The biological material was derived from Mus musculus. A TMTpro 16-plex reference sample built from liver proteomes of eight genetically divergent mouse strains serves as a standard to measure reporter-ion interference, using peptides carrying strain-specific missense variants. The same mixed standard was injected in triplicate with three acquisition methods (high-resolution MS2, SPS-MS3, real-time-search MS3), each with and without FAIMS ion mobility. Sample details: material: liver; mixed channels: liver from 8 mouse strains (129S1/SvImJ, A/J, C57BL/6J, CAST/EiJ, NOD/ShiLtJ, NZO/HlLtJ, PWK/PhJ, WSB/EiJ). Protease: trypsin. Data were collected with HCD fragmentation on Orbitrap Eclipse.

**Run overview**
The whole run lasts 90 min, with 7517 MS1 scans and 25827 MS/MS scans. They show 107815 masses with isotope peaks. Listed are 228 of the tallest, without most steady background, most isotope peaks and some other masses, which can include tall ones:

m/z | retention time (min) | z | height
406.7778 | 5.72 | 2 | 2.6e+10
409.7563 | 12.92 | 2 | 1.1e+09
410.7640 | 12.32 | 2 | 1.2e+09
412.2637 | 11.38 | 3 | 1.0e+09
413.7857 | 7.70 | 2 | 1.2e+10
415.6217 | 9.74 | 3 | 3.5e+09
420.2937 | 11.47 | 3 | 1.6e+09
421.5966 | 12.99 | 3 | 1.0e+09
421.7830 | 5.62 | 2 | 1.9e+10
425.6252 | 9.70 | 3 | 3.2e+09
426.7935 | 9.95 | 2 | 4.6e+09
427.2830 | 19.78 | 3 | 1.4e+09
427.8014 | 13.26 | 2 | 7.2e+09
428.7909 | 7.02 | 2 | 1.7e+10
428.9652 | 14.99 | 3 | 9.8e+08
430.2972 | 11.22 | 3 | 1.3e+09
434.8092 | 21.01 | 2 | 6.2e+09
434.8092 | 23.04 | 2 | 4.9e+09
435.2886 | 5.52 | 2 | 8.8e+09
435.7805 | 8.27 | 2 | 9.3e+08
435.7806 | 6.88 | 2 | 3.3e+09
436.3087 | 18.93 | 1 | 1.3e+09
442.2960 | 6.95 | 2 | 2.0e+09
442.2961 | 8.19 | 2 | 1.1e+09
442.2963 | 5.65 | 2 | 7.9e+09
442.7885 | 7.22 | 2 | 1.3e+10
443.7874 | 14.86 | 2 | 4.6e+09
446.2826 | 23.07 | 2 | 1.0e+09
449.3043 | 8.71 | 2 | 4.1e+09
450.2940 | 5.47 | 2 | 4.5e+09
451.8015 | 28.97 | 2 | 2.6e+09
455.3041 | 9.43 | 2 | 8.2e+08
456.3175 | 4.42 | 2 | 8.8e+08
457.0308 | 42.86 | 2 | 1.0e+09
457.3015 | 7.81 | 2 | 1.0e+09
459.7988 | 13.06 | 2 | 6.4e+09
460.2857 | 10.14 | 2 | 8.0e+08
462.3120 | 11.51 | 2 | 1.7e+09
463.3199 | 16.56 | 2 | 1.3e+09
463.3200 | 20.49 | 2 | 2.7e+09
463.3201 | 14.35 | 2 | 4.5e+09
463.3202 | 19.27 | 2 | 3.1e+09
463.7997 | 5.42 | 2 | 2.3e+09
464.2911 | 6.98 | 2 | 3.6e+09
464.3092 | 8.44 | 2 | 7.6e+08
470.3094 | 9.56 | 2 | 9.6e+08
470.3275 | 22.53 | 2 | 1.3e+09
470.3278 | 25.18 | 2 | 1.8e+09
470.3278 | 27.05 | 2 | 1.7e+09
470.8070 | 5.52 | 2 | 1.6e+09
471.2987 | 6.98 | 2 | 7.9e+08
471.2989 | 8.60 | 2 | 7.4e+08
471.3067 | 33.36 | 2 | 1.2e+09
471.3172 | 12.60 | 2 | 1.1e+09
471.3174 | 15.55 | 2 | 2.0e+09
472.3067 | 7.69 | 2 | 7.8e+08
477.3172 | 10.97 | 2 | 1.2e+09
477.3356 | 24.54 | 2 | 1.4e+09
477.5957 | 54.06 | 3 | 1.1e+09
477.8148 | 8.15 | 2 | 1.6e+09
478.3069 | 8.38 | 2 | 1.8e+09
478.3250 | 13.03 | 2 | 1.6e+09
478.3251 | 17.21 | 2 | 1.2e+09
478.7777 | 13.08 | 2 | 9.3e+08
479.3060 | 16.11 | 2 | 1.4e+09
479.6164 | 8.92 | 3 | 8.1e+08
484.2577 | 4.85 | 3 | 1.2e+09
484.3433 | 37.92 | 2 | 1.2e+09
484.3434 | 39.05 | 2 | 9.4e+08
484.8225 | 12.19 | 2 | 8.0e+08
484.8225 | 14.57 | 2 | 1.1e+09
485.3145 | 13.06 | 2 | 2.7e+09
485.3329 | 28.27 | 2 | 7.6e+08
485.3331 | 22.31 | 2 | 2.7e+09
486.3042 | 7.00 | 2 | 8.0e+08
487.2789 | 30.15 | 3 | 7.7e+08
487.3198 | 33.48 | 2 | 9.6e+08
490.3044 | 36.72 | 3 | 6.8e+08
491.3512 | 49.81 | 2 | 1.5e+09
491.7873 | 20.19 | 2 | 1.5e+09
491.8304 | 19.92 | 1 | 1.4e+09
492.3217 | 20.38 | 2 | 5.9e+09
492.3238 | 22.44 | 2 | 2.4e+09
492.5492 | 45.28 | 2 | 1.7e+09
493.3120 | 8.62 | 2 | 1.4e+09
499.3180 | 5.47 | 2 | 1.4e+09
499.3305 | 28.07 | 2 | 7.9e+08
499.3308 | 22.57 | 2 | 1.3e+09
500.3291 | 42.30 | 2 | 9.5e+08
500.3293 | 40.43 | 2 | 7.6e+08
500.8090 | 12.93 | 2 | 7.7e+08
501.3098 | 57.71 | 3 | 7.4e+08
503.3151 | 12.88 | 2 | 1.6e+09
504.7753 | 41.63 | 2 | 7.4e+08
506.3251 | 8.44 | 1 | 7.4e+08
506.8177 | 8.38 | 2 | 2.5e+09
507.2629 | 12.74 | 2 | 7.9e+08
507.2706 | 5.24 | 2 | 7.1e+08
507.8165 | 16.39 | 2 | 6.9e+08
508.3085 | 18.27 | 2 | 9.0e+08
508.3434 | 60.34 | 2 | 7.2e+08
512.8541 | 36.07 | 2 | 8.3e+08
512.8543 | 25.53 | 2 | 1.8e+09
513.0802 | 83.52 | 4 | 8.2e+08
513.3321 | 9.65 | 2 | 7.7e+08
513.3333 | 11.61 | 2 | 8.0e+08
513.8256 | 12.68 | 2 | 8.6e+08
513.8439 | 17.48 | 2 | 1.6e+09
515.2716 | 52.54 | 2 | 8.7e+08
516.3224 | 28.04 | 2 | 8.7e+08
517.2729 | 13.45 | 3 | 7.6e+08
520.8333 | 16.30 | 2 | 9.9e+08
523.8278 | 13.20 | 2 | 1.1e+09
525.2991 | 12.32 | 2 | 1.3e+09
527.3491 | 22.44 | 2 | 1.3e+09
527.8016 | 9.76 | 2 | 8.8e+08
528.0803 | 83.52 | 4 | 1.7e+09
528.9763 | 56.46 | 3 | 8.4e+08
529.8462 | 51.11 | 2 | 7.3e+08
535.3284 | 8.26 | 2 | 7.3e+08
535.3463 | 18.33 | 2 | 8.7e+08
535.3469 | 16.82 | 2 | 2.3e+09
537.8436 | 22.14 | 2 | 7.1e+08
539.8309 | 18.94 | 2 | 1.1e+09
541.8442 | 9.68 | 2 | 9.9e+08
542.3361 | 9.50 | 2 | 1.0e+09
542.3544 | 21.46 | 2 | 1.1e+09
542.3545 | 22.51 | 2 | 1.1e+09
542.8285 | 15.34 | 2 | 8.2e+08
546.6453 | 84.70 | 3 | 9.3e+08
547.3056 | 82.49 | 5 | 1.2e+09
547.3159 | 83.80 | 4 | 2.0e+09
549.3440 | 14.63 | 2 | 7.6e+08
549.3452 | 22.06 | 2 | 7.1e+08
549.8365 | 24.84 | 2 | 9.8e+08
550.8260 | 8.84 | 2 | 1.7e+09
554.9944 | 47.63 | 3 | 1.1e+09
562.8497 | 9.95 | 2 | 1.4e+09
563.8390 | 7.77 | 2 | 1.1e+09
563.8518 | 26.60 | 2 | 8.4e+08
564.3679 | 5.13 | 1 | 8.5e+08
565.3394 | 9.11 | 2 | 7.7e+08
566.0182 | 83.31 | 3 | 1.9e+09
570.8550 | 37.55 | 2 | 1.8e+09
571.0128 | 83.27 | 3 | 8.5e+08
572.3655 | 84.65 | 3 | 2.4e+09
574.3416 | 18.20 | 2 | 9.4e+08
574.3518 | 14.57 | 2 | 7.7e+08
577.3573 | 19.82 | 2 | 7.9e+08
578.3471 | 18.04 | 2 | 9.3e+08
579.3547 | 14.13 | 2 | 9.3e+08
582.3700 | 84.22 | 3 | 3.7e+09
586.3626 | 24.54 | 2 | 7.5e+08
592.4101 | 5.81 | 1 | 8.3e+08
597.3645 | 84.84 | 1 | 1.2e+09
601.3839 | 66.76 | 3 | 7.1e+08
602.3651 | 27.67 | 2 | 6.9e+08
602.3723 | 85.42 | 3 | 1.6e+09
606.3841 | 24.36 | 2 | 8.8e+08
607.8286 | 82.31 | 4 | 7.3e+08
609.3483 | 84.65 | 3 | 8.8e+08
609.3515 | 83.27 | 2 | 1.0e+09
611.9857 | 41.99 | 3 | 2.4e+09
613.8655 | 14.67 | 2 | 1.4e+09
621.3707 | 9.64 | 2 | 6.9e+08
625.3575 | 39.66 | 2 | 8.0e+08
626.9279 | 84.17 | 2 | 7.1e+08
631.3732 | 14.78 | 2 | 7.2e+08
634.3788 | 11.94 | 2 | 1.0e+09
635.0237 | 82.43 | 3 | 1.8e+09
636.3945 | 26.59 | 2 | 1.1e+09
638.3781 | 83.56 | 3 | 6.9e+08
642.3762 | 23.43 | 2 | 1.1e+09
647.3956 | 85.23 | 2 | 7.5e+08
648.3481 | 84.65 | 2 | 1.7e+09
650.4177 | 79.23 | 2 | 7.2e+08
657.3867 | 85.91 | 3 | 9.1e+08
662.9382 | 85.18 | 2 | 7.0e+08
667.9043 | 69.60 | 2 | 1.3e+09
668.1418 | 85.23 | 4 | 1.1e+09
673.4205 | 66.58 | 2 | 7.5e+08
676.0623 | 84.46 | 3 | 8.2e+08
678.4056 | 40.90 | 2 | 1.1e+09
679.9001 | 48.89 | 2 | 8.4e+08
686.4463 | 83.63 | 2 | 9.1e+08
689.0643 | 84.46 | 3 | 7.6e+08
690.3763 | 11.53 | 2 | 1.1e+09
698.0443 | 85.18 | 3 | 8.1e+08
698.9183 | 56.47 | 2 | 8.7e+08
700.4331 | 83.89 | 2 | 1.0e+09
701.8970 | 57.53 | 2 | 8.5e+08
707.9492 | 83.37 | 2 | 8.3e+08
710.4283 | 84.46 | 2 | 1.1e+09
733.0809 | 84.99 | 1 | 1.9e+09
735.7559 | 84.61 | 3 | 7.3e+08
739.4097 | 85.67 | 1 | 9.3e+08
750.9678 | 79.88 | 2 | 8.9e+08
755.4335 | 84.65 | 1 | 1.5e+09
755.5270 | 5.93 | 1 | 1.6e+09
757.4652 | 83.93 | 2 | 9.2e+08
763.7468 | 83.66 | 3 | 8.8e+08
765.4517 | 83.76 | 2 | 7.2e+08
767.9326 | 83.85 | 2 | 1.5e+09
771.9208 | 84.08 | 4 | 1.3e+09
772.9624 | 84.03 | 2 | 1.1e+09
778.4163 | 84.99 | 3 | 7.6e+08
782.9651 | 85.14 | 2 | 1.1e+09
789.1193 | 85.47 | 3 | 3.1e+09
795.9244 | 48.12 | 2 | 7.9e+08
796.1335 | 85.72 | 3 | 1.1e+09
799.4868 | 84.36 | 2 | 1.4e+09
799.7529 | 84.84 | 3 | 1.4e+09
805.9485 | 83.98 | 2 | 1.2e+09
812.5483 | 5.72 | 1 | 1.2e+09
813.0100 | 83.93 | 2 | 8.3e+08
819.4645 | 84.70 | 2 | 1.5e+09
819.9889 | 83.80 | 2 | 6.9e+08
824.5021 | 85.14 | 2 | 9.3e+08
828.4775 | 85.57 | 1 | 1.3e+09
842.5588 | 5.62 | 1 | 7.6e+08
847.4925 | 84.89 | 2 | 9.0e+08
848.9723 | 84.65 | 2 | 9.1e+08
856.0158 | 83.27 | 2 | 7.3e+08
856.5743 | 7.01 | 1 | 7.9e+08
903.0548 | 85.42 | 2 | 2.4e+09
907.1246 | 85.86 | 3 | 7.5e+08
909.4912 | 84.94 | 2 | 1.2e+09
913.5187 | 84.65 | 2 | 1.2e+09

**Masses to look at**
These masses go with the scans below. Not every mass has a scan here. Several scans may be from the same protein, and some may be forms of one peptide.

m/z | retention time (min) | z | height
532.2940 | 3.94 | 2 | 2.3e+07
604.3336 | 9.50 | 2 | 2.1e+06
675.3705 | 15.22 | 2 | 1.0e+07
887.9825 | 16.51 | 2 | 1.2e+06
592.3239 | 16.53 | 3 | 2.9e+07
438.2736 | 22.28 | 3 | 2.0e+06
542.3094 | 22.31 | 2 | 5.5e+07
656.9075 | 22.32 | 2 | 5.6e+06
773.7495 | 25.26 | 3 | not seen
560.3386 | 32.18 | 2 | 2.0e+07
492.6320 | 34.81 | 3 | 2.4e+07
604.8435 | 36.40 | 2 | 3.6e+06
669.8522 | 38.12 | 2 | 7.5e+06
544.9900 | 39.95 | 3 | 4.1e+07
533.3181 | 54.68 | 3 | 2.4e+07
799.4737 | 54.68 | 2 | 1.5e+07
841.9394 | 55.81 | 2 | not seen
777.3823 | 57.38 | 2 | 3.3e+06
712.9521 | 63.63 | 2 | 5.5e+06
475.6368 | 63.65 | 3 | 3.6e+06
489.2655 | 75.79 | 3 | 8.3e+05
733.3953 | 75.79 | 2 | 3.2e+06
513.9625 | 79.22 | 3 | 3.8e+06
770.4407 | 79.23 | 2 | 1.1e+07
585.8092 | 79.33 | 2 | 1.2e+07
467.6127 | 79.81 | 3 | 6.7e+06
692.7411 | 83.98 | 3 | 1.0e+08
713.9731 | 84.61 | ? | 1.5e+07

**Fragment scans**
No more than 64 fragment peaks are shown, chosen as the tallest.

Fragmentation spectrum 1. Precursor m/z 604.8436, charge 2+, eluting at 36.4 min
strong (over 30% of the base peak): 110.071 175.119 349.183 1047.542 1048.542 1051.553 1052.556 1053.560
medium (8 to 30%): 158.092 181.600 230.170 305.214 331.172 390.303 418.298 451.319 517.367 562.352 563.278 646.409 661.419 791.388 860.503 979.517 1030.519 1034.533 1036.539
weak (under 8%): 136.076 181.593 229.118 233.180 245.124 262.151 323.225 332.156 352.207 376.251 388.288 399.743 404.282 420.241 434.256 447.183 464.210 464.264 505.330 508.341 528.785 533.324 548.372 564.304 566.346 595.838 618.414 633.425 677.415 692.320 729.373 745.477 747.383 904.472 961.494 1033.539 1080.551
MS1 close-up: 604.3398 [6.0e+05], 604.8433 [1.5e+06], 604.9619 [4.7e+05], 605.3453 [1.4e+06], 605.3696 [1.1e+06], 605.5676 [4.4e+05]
Fragment ions: 175.119 (y1), 262.151 (y2), 349.183 (y3), 464.210 (y4), 563.278 (y5), 692.320 (y6), 791.388 (y7), 418.298 (b1), 517.367 (b2), 646.409 (b3), 745.477 (b4), 860.503 (b5), 158.092 (y1-NH3), 245.124 (y2-NH3), 331.172 (y3-H2O), 332.156 (y3-NH3), 447.183 (y4-NH3), 390.303 (a1), 618.414 (a3), 595.838 (p-H2O^2), 305.214 (whole tag)
First choice: [TMTpro]-LVEVDSSR
Estimated probability: 99%
Runners-up: n/a

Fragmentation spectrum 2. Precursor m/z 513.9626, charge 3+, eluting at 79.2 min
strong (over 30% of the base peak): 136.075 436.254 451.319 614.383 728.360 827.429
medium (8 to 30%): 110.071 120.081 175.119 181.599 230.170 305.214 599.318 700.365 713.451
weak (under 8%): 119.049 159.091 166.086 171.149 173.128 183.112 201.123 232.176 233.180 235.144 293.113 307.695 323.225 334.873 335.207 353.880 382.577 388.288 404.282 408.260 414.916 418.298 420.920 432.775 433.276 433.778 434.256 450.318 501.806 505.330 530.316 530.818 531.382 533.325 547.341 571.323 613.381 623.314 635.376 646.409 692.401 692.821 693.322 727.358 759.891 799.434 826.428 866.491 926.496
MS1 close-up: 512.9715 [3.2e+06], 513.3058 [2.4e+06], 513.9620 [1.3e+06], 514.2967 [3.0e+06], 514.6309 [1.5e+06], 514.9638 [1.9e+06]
Fragment ions: 451.319 (y1), 614.383 (y2), 307.695 (y2^2), 713.451 (y3), 436.254 (b1), 599.318 (b2), 728.360 (b3), 827.429 (b4), 926.496 (b5), 408.260 (a1), 571.323 (a2), 700.365 (a3), 799.434 (a4), 293.113 (YE internal), 136.075 (Imm-Y), 305.214 (whole tag)
First choice: [TMTpro]-MYEVVYK[TMTpro]
Estimated probability: 99%
Runners-up: n/a

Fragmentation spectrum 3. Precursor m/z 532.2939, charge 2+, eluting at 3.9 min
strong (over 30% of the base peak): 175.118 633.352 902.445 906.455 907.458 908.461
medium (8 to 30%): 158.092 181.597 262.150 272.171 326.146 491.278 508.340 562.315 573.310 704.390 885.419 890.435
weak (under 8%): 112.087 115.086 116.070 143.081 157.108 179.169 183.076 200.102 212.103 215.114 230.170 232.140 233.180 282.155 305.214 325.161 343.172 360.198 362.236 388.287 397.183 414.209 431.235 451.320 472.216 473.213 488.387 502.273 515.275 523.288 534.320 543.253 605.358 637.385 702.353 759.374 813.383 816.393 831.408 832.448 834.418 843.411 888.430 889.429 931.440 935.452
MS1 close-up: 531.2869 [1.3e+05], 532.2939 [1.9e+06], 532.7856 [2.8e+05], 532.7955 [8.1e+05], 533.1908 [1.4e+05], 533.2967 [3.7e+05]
Fragment ions: 175.118 (y1), 232.140 (y2), 360.198 (y3), 431.235 (y4), 502.273 (y5), 573.310 (y6), 702.353 (y7), 362.236 (b1), 491.278 (b2), 562.315 (b3), 633.352 (b4), 704.390 (b5), 832.448 (b6), 157.108 (y1-H2O), 158.092 (y1-NH3), 215.114 (y2-NH3), 343.172 (y3-NH3), 414.209 (y4-NH3), 534.320 (a3), 605.358 (a4), 523.288 (p-H2O^2), 112.087 (Imm-R-NH3), 305.214 (whole tag)
First choice: [TMTpro]-GEAAAQGR
Estimated probability: 99%
Runners-up: n/a

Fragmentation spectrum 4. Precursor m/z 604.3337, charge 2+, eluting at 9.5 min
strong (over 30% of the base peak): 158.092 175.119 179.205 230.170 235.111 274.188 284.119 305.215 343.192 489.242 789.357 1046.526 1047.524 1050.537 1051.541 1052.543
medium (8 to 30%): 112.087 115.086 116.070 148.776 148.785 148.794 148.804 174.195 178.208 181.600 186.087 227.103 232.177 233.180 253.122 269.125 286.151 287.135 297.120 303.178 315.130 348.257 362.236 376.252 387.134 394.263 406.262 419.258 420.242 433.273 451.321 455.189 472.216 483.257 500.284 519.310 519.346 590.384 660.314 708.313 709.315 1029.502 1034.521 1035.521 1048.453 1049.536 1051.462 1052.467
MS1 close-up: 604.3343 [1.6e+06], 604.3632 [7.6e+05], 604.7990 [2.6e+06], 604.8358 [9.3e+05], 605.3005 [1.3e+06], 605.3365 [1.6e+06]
Fragment ions: 175.119 (y1), 489.242 (y4), 406.262 (b1), 519.346 (b2), 590.384 (b3), 158.092 (y1-NH3), 286.151 (y2-H2O), 287.135 (y2-NH3), 472.216 (y4-NH3), 112.087 (Imm-R-NH3), 305.215 (whole tag)
First choice: [TMTpro]-TIAEGQER
Estimated probability: 98%
Runners-up: n/a

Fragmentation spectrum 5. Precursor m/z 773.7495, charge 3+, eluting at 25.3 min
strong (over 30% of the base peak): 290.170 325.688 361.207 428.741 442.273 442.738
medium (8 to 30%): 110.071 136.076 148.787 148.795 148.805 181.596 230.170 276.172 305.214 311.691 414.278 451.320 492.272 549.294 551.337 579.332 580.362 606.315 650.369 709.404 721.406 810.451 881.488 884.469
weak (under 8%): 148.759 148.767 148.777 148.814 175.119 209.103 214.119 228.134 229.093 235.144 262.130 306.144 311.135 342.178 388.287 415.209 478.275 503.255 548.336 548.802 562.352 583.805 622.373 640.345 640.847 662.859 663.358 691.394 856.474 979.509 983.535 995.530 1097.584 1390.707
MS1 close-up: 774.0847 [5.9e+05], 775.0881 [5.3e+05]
Fragment ions: 451.320 (y1), 580.362 (y2), 709.404 (y3), 810.451 (y4), 881.488 (y5), 995.530 (y6), 442.273 (b1), 579.332 (b2), 290.170 (b2^2), 650.369 (b3), 325.688 (b3^2), 721.406 (b4), 361.207 (b4^2), 884.469 (b5), 442.738 (b5^2), 983.535 (b6), 492.272 (b6^2), 1097.584 (b7), 549.294 (b7^2), 606.315 (b8^2), 662.859 (b9^2), 562.352 (y2-H2O), 691.394 (y3-H2O), 414.278 (a1), 551.337 (a2), 622.373 (a3), 856.474 (a5), 209.103 (HA internal), 214.119 (VN internal), 228.134 (NL internal), 229.093 (NN internal), 306.144 (AAY internal), 342.178 (NNL internal), 110.071 (Imm-H), 136.076 (Imm-Y), 305.214 (whole tag), 663.358 (b9^2 isotope)
First choice: [TMTpro]-HHAAYVNNLNATEEK[TMTpro]
Estimated probability: 99%
Runners-up: n/a

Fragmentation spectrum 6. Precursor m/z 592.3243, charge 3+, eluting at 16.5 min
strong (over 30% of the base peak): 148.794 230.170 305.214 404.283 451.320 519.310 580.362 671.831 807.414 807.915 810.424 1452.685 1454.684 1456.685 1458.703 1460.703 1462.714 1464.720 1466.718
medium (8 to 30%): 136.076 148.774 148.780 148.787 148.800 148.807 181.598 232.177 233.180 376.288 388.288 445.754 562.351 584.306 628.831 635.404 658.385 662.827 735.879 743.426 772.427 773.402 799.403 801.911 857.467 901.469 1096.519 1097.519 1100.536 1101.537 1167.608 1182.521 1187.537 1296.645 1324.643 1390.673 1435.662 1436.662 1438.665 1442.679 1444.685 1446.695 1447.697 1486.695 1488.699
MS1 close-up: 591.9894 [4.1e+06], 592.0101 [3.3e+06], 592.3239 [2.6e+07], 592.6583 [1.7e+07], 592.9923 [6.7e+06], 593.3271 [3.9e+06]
Fragment ions: 451.320 (y1), 580.362 (y2), 743.426 (y3), 857.467 (y4), 628.831 (y7^2), 404.283 (b1), 519.310 (b2), 1324.643 (b8), 662.827 (b8^2), 562.351 (y2-H2O), 658.385 (b3-NH3), 772.427 (b4-NH3), 901.469 (b5-NH3), 376.288 (a1), 1296.645 (a8), 136.076 (Imm-Y), 305.214 (whole tag)
First choice: [TMTpro]-VDRNENYEK[TMTpro]
Estimated probability: 99%
Runners-up: n/a

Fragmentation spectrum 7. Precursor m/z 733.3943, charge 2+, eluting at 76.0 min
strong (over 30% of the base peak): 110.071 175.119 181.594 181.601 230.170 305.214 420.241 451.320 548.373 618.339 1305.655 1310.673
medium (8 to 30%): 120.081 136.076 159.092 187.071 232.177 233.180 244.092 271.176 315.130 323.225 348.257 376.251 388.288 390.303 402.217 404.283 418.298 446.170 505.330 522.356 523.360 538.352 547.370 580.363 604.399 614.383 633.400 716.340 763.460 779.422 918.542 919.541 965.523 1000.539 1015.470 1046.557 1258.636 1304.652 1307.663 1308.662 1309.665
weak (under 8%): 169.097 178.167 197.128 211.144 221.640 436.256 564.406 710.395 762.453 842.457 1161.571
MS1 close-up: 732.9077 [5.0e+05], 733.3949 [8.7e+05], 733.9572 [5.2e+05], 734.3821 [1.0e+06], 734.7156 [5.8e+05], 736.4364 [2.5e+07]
Fragment ions: 451.320 (y1), 580.363 (y2), 842.457 (y4), 1046.557 (y6), 420.241 (b1), 1015.470 (b6), 120.081 (Imm-F), 305.214 (whole tag)
First choice: [TMTpro]-DFGS[Formyl]FEK[TMTpro]
Estimated probability: 90%
Runners-up: n/a

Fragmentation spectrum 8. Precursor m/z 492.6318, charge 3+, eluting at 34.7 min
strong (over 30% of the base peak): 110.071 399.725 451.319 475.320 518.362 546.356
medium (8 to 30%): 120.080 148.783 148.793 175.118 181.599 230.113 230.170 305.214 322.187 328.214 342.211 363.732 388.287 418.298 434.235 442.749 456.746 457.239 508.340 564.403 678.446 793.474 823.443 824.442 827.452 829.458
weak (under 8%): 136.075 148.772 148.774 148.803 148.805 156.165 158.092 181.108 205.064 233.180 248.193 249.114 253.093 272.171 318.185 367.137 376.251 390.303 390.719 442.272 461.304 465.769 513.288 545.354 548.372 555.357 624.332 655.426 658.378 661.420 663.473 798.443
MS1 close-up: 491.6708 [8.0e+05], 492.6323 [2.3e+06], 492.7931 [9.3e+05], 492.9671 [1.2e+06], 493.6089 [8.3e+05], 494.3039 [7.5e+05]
Fragment ions: 451.319 (y1), 564.403 (y2), 678.446 (y3), 793.474 (y4), 465.769 (y5^2), 418.298 (b1), 475.320 (b2), 546.356 (b3), 342.211 (b4^2), 798.443 (b5), 399.725 (b5^2), 456.746 (b6^2), 513.288 (b7^2), 661.420 (y3-NH3), 390.719 (b5-H2O^2), 390.303 (a1), 518.362 (a3), 253.093 (HD internal), 367.137 (HDN internal), 110.071 (Imm-H), 305.214 (whole tag)
First choice: [TMTpro]-LGAHDNLK[TMTpro]
Estimated probability: 99%
Runners-up: n/a

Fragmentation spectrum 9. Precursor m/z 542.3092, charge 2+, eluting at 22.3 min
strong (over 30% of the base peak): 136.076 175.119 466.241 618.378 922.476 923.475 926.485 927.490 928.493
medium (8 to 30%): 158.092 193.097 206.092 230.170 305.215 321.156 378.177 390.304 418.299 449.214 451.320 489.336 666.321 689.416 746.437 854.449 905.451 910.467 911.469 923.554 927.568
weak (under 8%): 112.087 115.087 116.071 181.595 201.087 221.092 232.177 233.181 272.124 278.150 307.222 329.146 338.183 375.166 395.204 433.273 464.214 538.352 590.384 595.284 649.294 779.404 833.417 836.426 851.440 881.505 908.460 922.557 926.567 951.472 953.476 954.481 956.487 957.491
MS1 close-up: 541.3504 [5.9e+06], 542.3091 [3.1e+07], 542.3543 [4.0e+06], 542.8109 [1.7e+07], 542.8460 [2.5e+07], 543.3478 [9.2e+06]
Fragment ions: 175.119 (y1), 338.183 (y2), 395.204 (y3), 466.241 (y4), 595.284 (y5), 666.321 (y6), 418.299 (b1), 489.336 (b2), 618.378 (b3), 689.416 (b4), 746.437 (b5), 158.092 (y1-NH3), 321.156 (y2-NH3), 378.177 (y3-NH3), 449.214 (y4-NH3), 649.294 (y6-NH3), 390.304 (a1), 590.384 (a3), 193.097 (GY-CO internal), 201.087 (AE internal), 221.092 (GY internal), 272.124 (AEA internal), 329.146 (AEAG internal), 112.087 (Imm-R-NH3), 136.076 (Imm-Y), 305.215 (whole tag)
First choice: [TMTpro]-LAEAGYR
Estimated probability: 99%
Runners-up: n/a

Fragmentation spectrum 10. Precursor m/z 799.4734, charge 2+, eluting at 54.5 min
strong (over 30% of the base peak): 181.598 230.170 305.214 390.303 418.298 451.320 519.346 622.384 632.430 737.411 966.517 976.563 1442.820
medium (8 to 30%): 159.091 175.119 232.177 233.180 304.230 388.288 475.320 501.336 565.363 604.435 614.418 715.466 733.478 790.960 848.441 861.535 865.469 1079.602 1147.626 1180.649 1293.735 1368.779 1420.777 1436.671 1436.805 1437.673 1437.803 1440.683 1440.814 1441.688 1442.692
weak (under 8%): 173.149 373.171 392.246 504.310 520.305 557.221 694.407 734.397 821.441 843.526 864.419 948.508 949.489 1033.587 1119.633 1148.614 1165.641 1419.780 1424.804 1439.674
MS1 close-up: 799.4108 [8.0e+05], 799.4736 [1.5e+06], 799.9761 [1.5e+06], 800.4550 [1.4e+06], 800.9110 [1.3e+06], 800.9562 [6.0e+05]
Fragment ions: 451.320 (y1), 565.363 (y2), 622.384 (y3), 737.411 (y4), 865.469 (y5), 966.517 (y6), 1079.602 (y7), 1180.649 (y8), 418.298 (b1), 519.346 (b2), 632.430 (b3), 733.478 (b4), 861.535 (b5), 976.563 (b6), 1033.587 (b7), 1147.626 (b8), 848.441 (y5-NH3), 948.508 (y6-H2O), 949.489 (y6-NH3), 501.336 (b2-H2O), 614.418 (b3-H2O), 715.466 (b4-H2O), 843.526 (b5-H2O), 390.303 (a1), 604.435 (a3), 1119.633 (a8), 790.960 (p-NH3^2), 305.214 (whole tag)
First choice: [TMTpro]-LTITQDGNK[TMTpro]
Estimated probability: 99%
Runners-up: n/a

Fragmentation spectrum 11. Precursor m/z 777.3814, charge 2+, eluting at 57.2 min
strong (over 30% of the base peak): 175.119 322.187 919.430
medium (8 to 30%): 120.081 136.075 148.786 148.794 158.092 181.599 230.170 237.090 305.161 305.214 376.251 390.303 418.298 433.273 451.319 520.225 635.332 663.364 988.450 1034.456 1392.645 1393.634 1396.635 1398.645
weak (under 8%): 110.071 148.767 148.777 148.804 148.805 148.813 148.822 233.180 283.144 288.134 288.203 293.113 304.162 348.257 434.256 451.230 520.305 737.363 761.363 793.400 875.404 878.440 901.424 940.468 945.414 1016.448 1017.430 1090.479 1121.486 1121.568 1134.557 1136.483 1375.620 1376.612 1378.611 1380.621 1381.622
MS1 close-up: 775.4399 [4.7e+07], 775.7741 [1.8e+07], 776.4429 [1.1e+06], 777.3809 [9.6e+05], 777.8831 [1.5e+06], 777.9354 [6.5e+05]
Fragment ions: 175.119 (y1), 322.187 (y2), 451.230 (y3), 761.363 (y5), 919.430 (y7), 1034.456 (y8), 1121.486 (y9), 433.273 (b1), 520.305 (b2), 635.332 (b3), 793.400 (b5), 940.468 (b6), 158.092 (y1-NH3), 305.161 (y2-NH3), 901.424 (y7-H2O), 1016.448 (y8-H2O), 1017.430 (y8-NH3), 293.113 (YE internal), 120.081 (Imm-F), 136.075 (Imm-Y), 305.214 (whole tag)
First choice: [TMTpro]-QSN[Deamidated]GTFYEFR
Estimated probability: 99%
Runners-up: n/a

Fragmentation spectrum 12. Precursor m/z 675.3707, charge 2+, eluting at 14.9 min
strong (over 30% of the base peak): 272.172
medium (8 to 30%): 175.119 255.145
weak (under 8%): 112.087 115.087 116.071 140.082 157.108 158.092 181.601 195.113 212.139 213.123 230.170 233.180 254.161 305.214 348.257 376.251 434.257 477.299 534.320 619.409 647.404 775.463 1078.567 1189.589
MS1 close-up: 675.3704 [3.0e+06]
Fragment ions: 175.119 (y1), 272.172 (y2), 376.251 (b1), 477.299 (b2), 534.320 (b3), 647.404 (b4), 775.463 (b5), 1078.567 (b8), 157.108 (y1-H2O), 158.092 (y1-NH3), 254.161 (y2-H2O), 255.145 (y2-NH3), 348.257 (a1), 619.409 (a4), 112.087 (Imm-R-NH3), 305.214 (whole tag)
First choice: [TMTpro]-ATGLQTSDPR
Estimated probability: 99%
Runners-up: n/a

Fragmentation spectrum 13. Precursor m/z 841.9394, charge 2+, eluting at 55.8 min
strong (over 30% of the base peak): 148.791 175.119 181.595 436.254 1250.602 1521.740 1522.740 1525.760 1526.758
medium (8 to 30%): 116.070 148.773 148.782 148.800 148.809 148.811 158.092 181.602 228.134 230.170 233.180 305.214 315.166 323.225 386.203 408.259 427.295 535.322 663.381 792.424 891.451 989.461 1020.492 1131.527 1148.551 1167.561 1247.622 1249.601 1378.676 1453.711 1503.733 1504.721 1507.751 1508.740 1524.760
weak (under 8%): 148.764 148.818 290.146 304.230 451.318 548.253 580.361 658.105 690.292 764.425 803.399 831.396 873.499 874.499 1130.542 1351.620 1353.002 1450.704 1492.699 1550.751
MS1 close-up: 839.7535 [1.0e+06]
Fragment ions: 175.119 (y1), 290.146 (y2), 891.451 (y9), 1020.492 (y10), 1148.551 (y11), 1247.622 (y12), 436.254 (b1), 535.322 (b2), 663.381 (b3), 792.424 (b4), 1167.561 (b9), 158.092 (y1-NH3), 386.203 (y3-NH3), 1130.542 (y11-H2O), 1131.527 (y11-NH3), 408.259 (a1), 764.425 (a4), 228.134 (GGL internal), 315.166 (SGGL internal), 305.214 (whole tag)
First choice: [TMTpro]-MVQESSSGGLLDR
Estimated probability: 99%
Runners-up: n/a

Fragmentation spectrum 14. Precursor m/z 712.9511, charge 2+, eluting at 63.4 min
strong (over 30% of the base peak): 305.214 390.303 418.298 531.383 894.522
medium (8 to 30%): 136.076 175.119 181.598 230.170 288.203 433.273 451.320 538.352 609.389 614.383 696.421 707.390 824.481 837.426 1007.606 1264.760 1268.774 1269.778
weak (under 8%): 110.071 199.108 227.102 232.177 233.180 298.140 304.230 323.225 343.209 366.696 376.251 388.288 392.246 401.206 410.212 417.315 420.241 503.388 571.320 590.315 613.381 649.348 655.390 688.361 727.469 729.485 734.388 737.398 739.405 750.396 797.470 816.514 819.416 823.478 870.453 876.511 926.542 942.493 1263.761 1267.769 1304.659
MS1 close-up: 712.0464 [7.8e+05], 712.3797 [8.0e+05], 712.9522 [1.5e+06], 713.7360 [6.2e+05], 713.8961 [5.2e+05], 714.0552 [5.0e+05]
Fragment ions: 451.320 (y1), 538.352 (y2), 609.389 (y3), 696.421 (y4), 797.470 (y5), 894.522 (y6), 1007.606 (y7), 418.298 (b1), 531.383 (b2), 729.485 (b4), 816.514 (b5), 876.511 (y6-H2O), 390.303 (a1), 503.388 (a2), 199.108 (PT internal), 305.214 (whole tag)
First choice: [TMTpro]-IIPTSASK[TMTpro]
Estimated probability: 99%
Runners-up: n/a

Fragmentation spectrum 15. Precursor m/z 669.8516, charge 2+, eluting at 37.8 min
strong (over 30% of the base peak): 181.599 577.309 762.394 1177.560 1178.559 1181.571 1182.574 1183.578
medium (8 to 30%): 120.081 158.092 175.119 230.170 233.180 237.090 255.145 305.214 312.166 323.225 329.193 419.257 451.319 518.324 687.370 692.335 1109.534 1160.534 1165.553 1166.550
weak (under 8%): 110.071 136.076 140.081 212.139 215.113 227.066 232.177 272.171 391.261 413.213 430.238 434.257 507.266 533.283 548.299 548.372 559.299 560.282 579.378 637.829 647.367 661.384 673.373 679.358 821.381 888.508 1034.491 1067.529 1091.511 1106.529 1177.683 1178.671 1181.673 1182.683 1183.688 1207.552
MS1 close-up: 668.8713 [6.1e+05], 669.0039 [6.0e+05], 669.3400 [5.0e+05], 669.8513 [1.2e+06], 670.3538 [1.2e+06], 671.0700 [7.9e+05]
Fragment ions: 175.119 (y1), 272.171 (y2), 329.193 (y3), 430.238 (y4), 577.309 (y5), 692.335 (y6), 821.381 (y7), 419.257 (b1), 518.324 (b2), 647.367 (b3), 762.394 (b4), 1067.529 (b7), 158.092 (y1-NH3), 255.145 (y2-NH3), 312.166 (y3-NH3), 413.213 (y4-NH3), 559.299 (y5-H2O), 560.282 (y5-NH3), 391.261 (a1), 120.081 (Imm-F), 305.214 (whole tag)
First choice: [TMTpro]-NVEDFTGPR
Estimated probability: 99%
Runners-up: n/a

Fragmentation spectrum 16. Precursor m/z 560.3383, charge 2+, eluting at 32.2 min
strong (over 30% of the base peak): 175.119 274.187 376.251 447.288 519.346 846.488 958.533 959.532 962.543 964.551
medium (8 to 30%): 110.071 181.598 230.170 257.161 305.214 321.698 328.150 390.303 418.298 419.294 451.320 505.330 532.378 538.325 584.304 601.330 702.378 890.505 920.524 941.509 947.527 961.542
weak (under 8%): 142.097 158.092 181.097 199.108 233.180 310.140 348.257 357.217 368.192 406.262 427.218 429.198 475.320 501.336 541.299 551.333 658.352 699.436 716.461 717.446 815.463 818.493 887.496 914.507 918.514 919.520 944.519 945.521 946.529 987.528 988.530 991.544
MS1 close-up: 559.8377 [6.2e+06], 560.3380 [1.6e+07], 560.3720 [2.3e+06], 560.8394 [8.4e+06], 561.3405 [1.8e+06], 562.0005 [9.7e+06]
Fragment ions: 175.119 (y1), 274.187 (y2), 601.330 (y5), 702.378 (y6), 418.298 (b1), 519.346 (b2), 717.446 (b4), 846.488 (b5), 158.092 (y1-NH3), 257.161 (y2-NH3), 584.304 (y5-NH3), 501.336 (b2-H2O), 699.436 (b4-H2O), 390.303 (a1), 818.493 (a5), 551.333 (p-H2O^2), 310.140 (PTE-H2O internal), 328.150 (PTE internal), 427.218 (PTEV internal), 429.198 (TPTE internal), 305.214 (whole tag)
First choice: [TMTpro]-LTPTEVR
Estimated probability: 99%
Runners-up: n/a

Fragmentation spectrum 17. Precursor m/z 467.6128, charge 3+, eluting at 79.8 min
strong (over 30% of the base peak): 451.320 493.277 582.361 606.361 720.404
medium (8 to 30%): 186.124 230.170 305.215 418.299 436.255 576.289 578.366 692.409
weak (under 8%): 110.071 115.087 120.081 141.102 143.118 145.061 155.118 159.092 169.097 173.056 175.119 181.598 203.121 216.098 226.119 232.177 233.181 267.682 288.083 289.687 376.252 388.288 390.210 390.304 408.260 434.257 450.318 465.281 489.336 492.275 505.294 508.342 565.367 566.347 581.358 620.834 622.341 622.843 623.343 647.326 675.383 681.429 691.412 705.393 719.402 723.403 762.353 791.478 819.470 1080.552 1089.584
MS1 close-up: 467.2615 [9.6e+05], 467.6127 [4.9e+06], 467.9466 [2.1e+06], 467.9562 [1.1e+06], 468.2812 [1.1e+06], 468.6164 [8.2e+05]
Fragment ions: 451.320 (y1), 582.361 (y2), 681.429 (y3), 436.255 (b1), 493.277 (b2), 606.361 (b3), 720.404 (b4), 819.470 (b5), 408.260 (a1), 465.281 (a2), 578.366 (a3), 692.409 (a4), 791.478 (a5), 305.215 (whole tag)
First choice: [TMTpro]-MGINVMK[TMTpro]
Estimated probability: 99%
Runners-up: n/a

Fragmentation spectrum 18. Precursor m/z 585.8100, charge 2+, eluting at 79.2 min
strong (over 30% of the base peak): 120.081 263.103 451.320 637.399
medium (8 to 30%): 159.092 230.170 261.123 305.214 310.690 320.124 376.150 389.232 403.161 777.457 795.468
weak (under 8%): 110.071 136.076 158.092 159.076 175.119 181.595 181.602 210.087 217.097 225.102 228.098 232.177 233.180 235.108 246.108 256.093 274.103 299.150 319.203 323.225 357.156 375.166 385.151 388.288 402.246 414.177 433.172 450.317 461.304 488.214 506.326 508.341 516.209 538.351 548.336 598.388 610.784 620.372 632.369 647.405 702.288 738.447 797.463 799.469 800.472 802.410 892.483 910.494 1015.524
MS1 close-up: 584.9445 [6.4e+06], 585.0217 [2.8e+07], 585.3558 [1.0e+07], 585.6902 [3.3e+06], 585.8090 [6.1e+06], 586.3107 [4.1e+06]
Fragment ions: 451.320 (y1), 637.399 (y2), 738.447 (y3), 795.468 (y4), 910.494 (y5), 261.123 (b2), 376.150 (b3), 433.172 (b4), 620.372 (y2-NH3), 777.457 (y4-H2O), 389.232 (y4-H2O^2), 892.483 (y5-H2O), 516.209 (b5-H2O), 702.288 (b6-H2O), 159.076 (GT internal), 235.108 (FD-CO internal), 256.093 (DGT-H2O internal), 263.103 (FD internal), 274.103 (DGT internal), 320.124 (FDG internal), 120.081 (Imm-F), 159.092 (Imm-W), 305.214 (whole tag)
First choice: [Acetyl]-AFDGTWK[TMTpro]
Estimated probability: 99%
Runners-up: n/a

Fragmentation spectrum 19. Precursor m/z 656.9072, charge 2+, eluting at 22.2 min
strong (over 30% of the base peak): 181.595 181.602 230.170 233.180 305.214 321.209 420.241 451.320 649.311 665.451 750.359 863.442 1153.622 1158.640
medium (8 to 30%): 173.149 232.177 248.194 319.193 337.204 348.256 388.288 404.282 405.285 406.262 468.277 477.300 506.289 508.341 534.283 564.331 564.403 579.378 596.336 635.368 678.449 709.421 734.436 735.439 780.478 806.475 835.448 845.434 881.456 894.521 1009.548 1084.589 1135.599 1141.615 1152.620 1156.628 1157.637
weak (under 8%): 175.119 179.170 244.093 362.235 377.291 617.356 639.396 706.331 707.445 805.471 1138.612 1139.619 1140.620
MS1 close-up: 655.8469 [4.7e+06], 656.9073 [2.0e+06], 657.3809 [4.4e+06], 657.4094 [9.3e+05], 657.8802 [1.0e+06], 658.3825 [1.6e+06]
Fragment ions: 451.320 (y1), 508.341 (y2), 579.378 (y3), 678.449 (y4), 406.262 (b1), 477.300 (b2), 564.331 (b3), 635.368 (b4), 734.436 (b5), 805.471 (b6), 617.356 (b4-H2O), 305.214 (whole tag)
First choice: [TMTpro]-TASAVAGK[TMTpro]
Estimated probability: 99%
Runners-up: n/a

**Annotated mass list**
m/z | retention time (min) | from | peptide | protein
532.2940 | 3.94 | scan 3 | [TMTpro]-GEAAAQGR | Gls2
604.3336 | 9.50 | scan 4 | [TMTpro]-TIAEGQER | Gls2
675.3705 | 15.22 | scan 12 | [TMTpro]-ATGLQTSDPR | Gls2
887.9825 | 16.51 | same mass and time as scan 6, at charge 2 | [TMTpro]-VDRNENYEK[TMTpro] | Fabp2
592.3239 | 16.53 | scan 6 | [TMTpro]-VDRNENYEK[TMTpro] | Fabp2
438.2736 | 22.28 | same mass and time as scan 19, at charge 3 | [TMTpro]-TASAVAGK[TMTpro] | Psmd1
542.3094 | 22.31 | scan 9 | [TMTpro]-LAEAGYR | Abhd14b
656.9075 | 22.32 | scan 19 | [TMTpro]-TASAVAGK[TMTpro] | Psmd1
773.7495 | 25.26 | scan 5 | [TMTpro]-HHAAYVNNLNATEEK[TMTpro] | Sod2
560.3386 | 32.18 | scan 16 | [TMTpro]-LTPTEVR | Psma2
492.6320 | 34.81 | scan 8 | [TMTpro]-LGAHDNLK[TMTpro] | Fabp2
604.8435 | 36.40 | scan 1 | [TMTpro]-LVEVDSSR | Lmnb2
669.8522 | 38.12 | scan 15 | [TMTpro]-NVEDFTGPR | Spcs3
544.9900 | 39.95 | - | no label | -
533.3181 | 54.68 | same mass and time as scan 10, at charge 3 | [TMTpro]-LTITQDGNK[TMTpro] | Fabp2
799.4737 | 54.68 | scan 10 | [TMTpro]-LTITQDGNK[TMTpro] | Fabp2
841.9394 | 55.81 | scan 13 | [TMTpro]-MVQESSSGGLLDR | Gls2
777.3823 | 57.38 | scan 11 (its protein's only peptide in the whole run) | [TMTpro]-QSN[Deamidated]GTFYEFR | Nipsnap3b (rests on one peptide)
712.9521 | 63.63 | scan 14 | [TMTpro]-IIPTSASK[TMTpro] | Vapb
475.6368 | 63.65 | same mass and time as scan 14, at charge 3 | [TMTpro]-IIPTSASK[TMTpro] | Vapb
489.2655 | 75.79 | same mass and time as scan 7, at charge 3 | [TMTpro]-DFGS[Formyl]FEK[TMTpro] | Sod2
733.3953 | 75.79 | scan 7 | [TMTpro]-DFGS[Formyl]FEK[TMTpro] | Sod2
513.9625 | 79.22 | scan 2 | [TMTpro]-MYEVVYK[TMTpro] | Pcyox1
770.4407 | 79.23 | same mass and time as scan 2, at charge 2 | [TMTpro]-MYEVVYK[TMTpro] | Pcyox1
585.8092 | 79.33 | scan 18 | [Acetyl]-AFDGTWK[TMTpro] | Fabp2
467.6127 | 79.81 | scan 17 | [TMTpro]-MGINVMK[TMTpro] | Fabp2
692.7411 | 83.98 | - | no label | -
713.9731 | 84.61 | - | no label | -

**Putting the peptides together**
- Scans 3, 4, 12 and 13: 4 peptides of Glutaminase liver isoform, mitochondrial (Gls2, Q571F8). These scans cover residues 41-48, 79-86, 98-107 and 118-130 of its 602 residues.
- Scans 5 and 7: 2 peptides of Superoxide dismutase [Mn], mitochondrial (Sod2, P09671). These scans cover residues 54-68 and 124-130 of its 222 residues.
- Scans 6, 8, 10, 17 and 18: 5 peptides of Fatty acid-binding protein, intestinal (Fabp2, P55050). These scans cover residues 2-17, 22-28 and 31-47 of its 132 residues.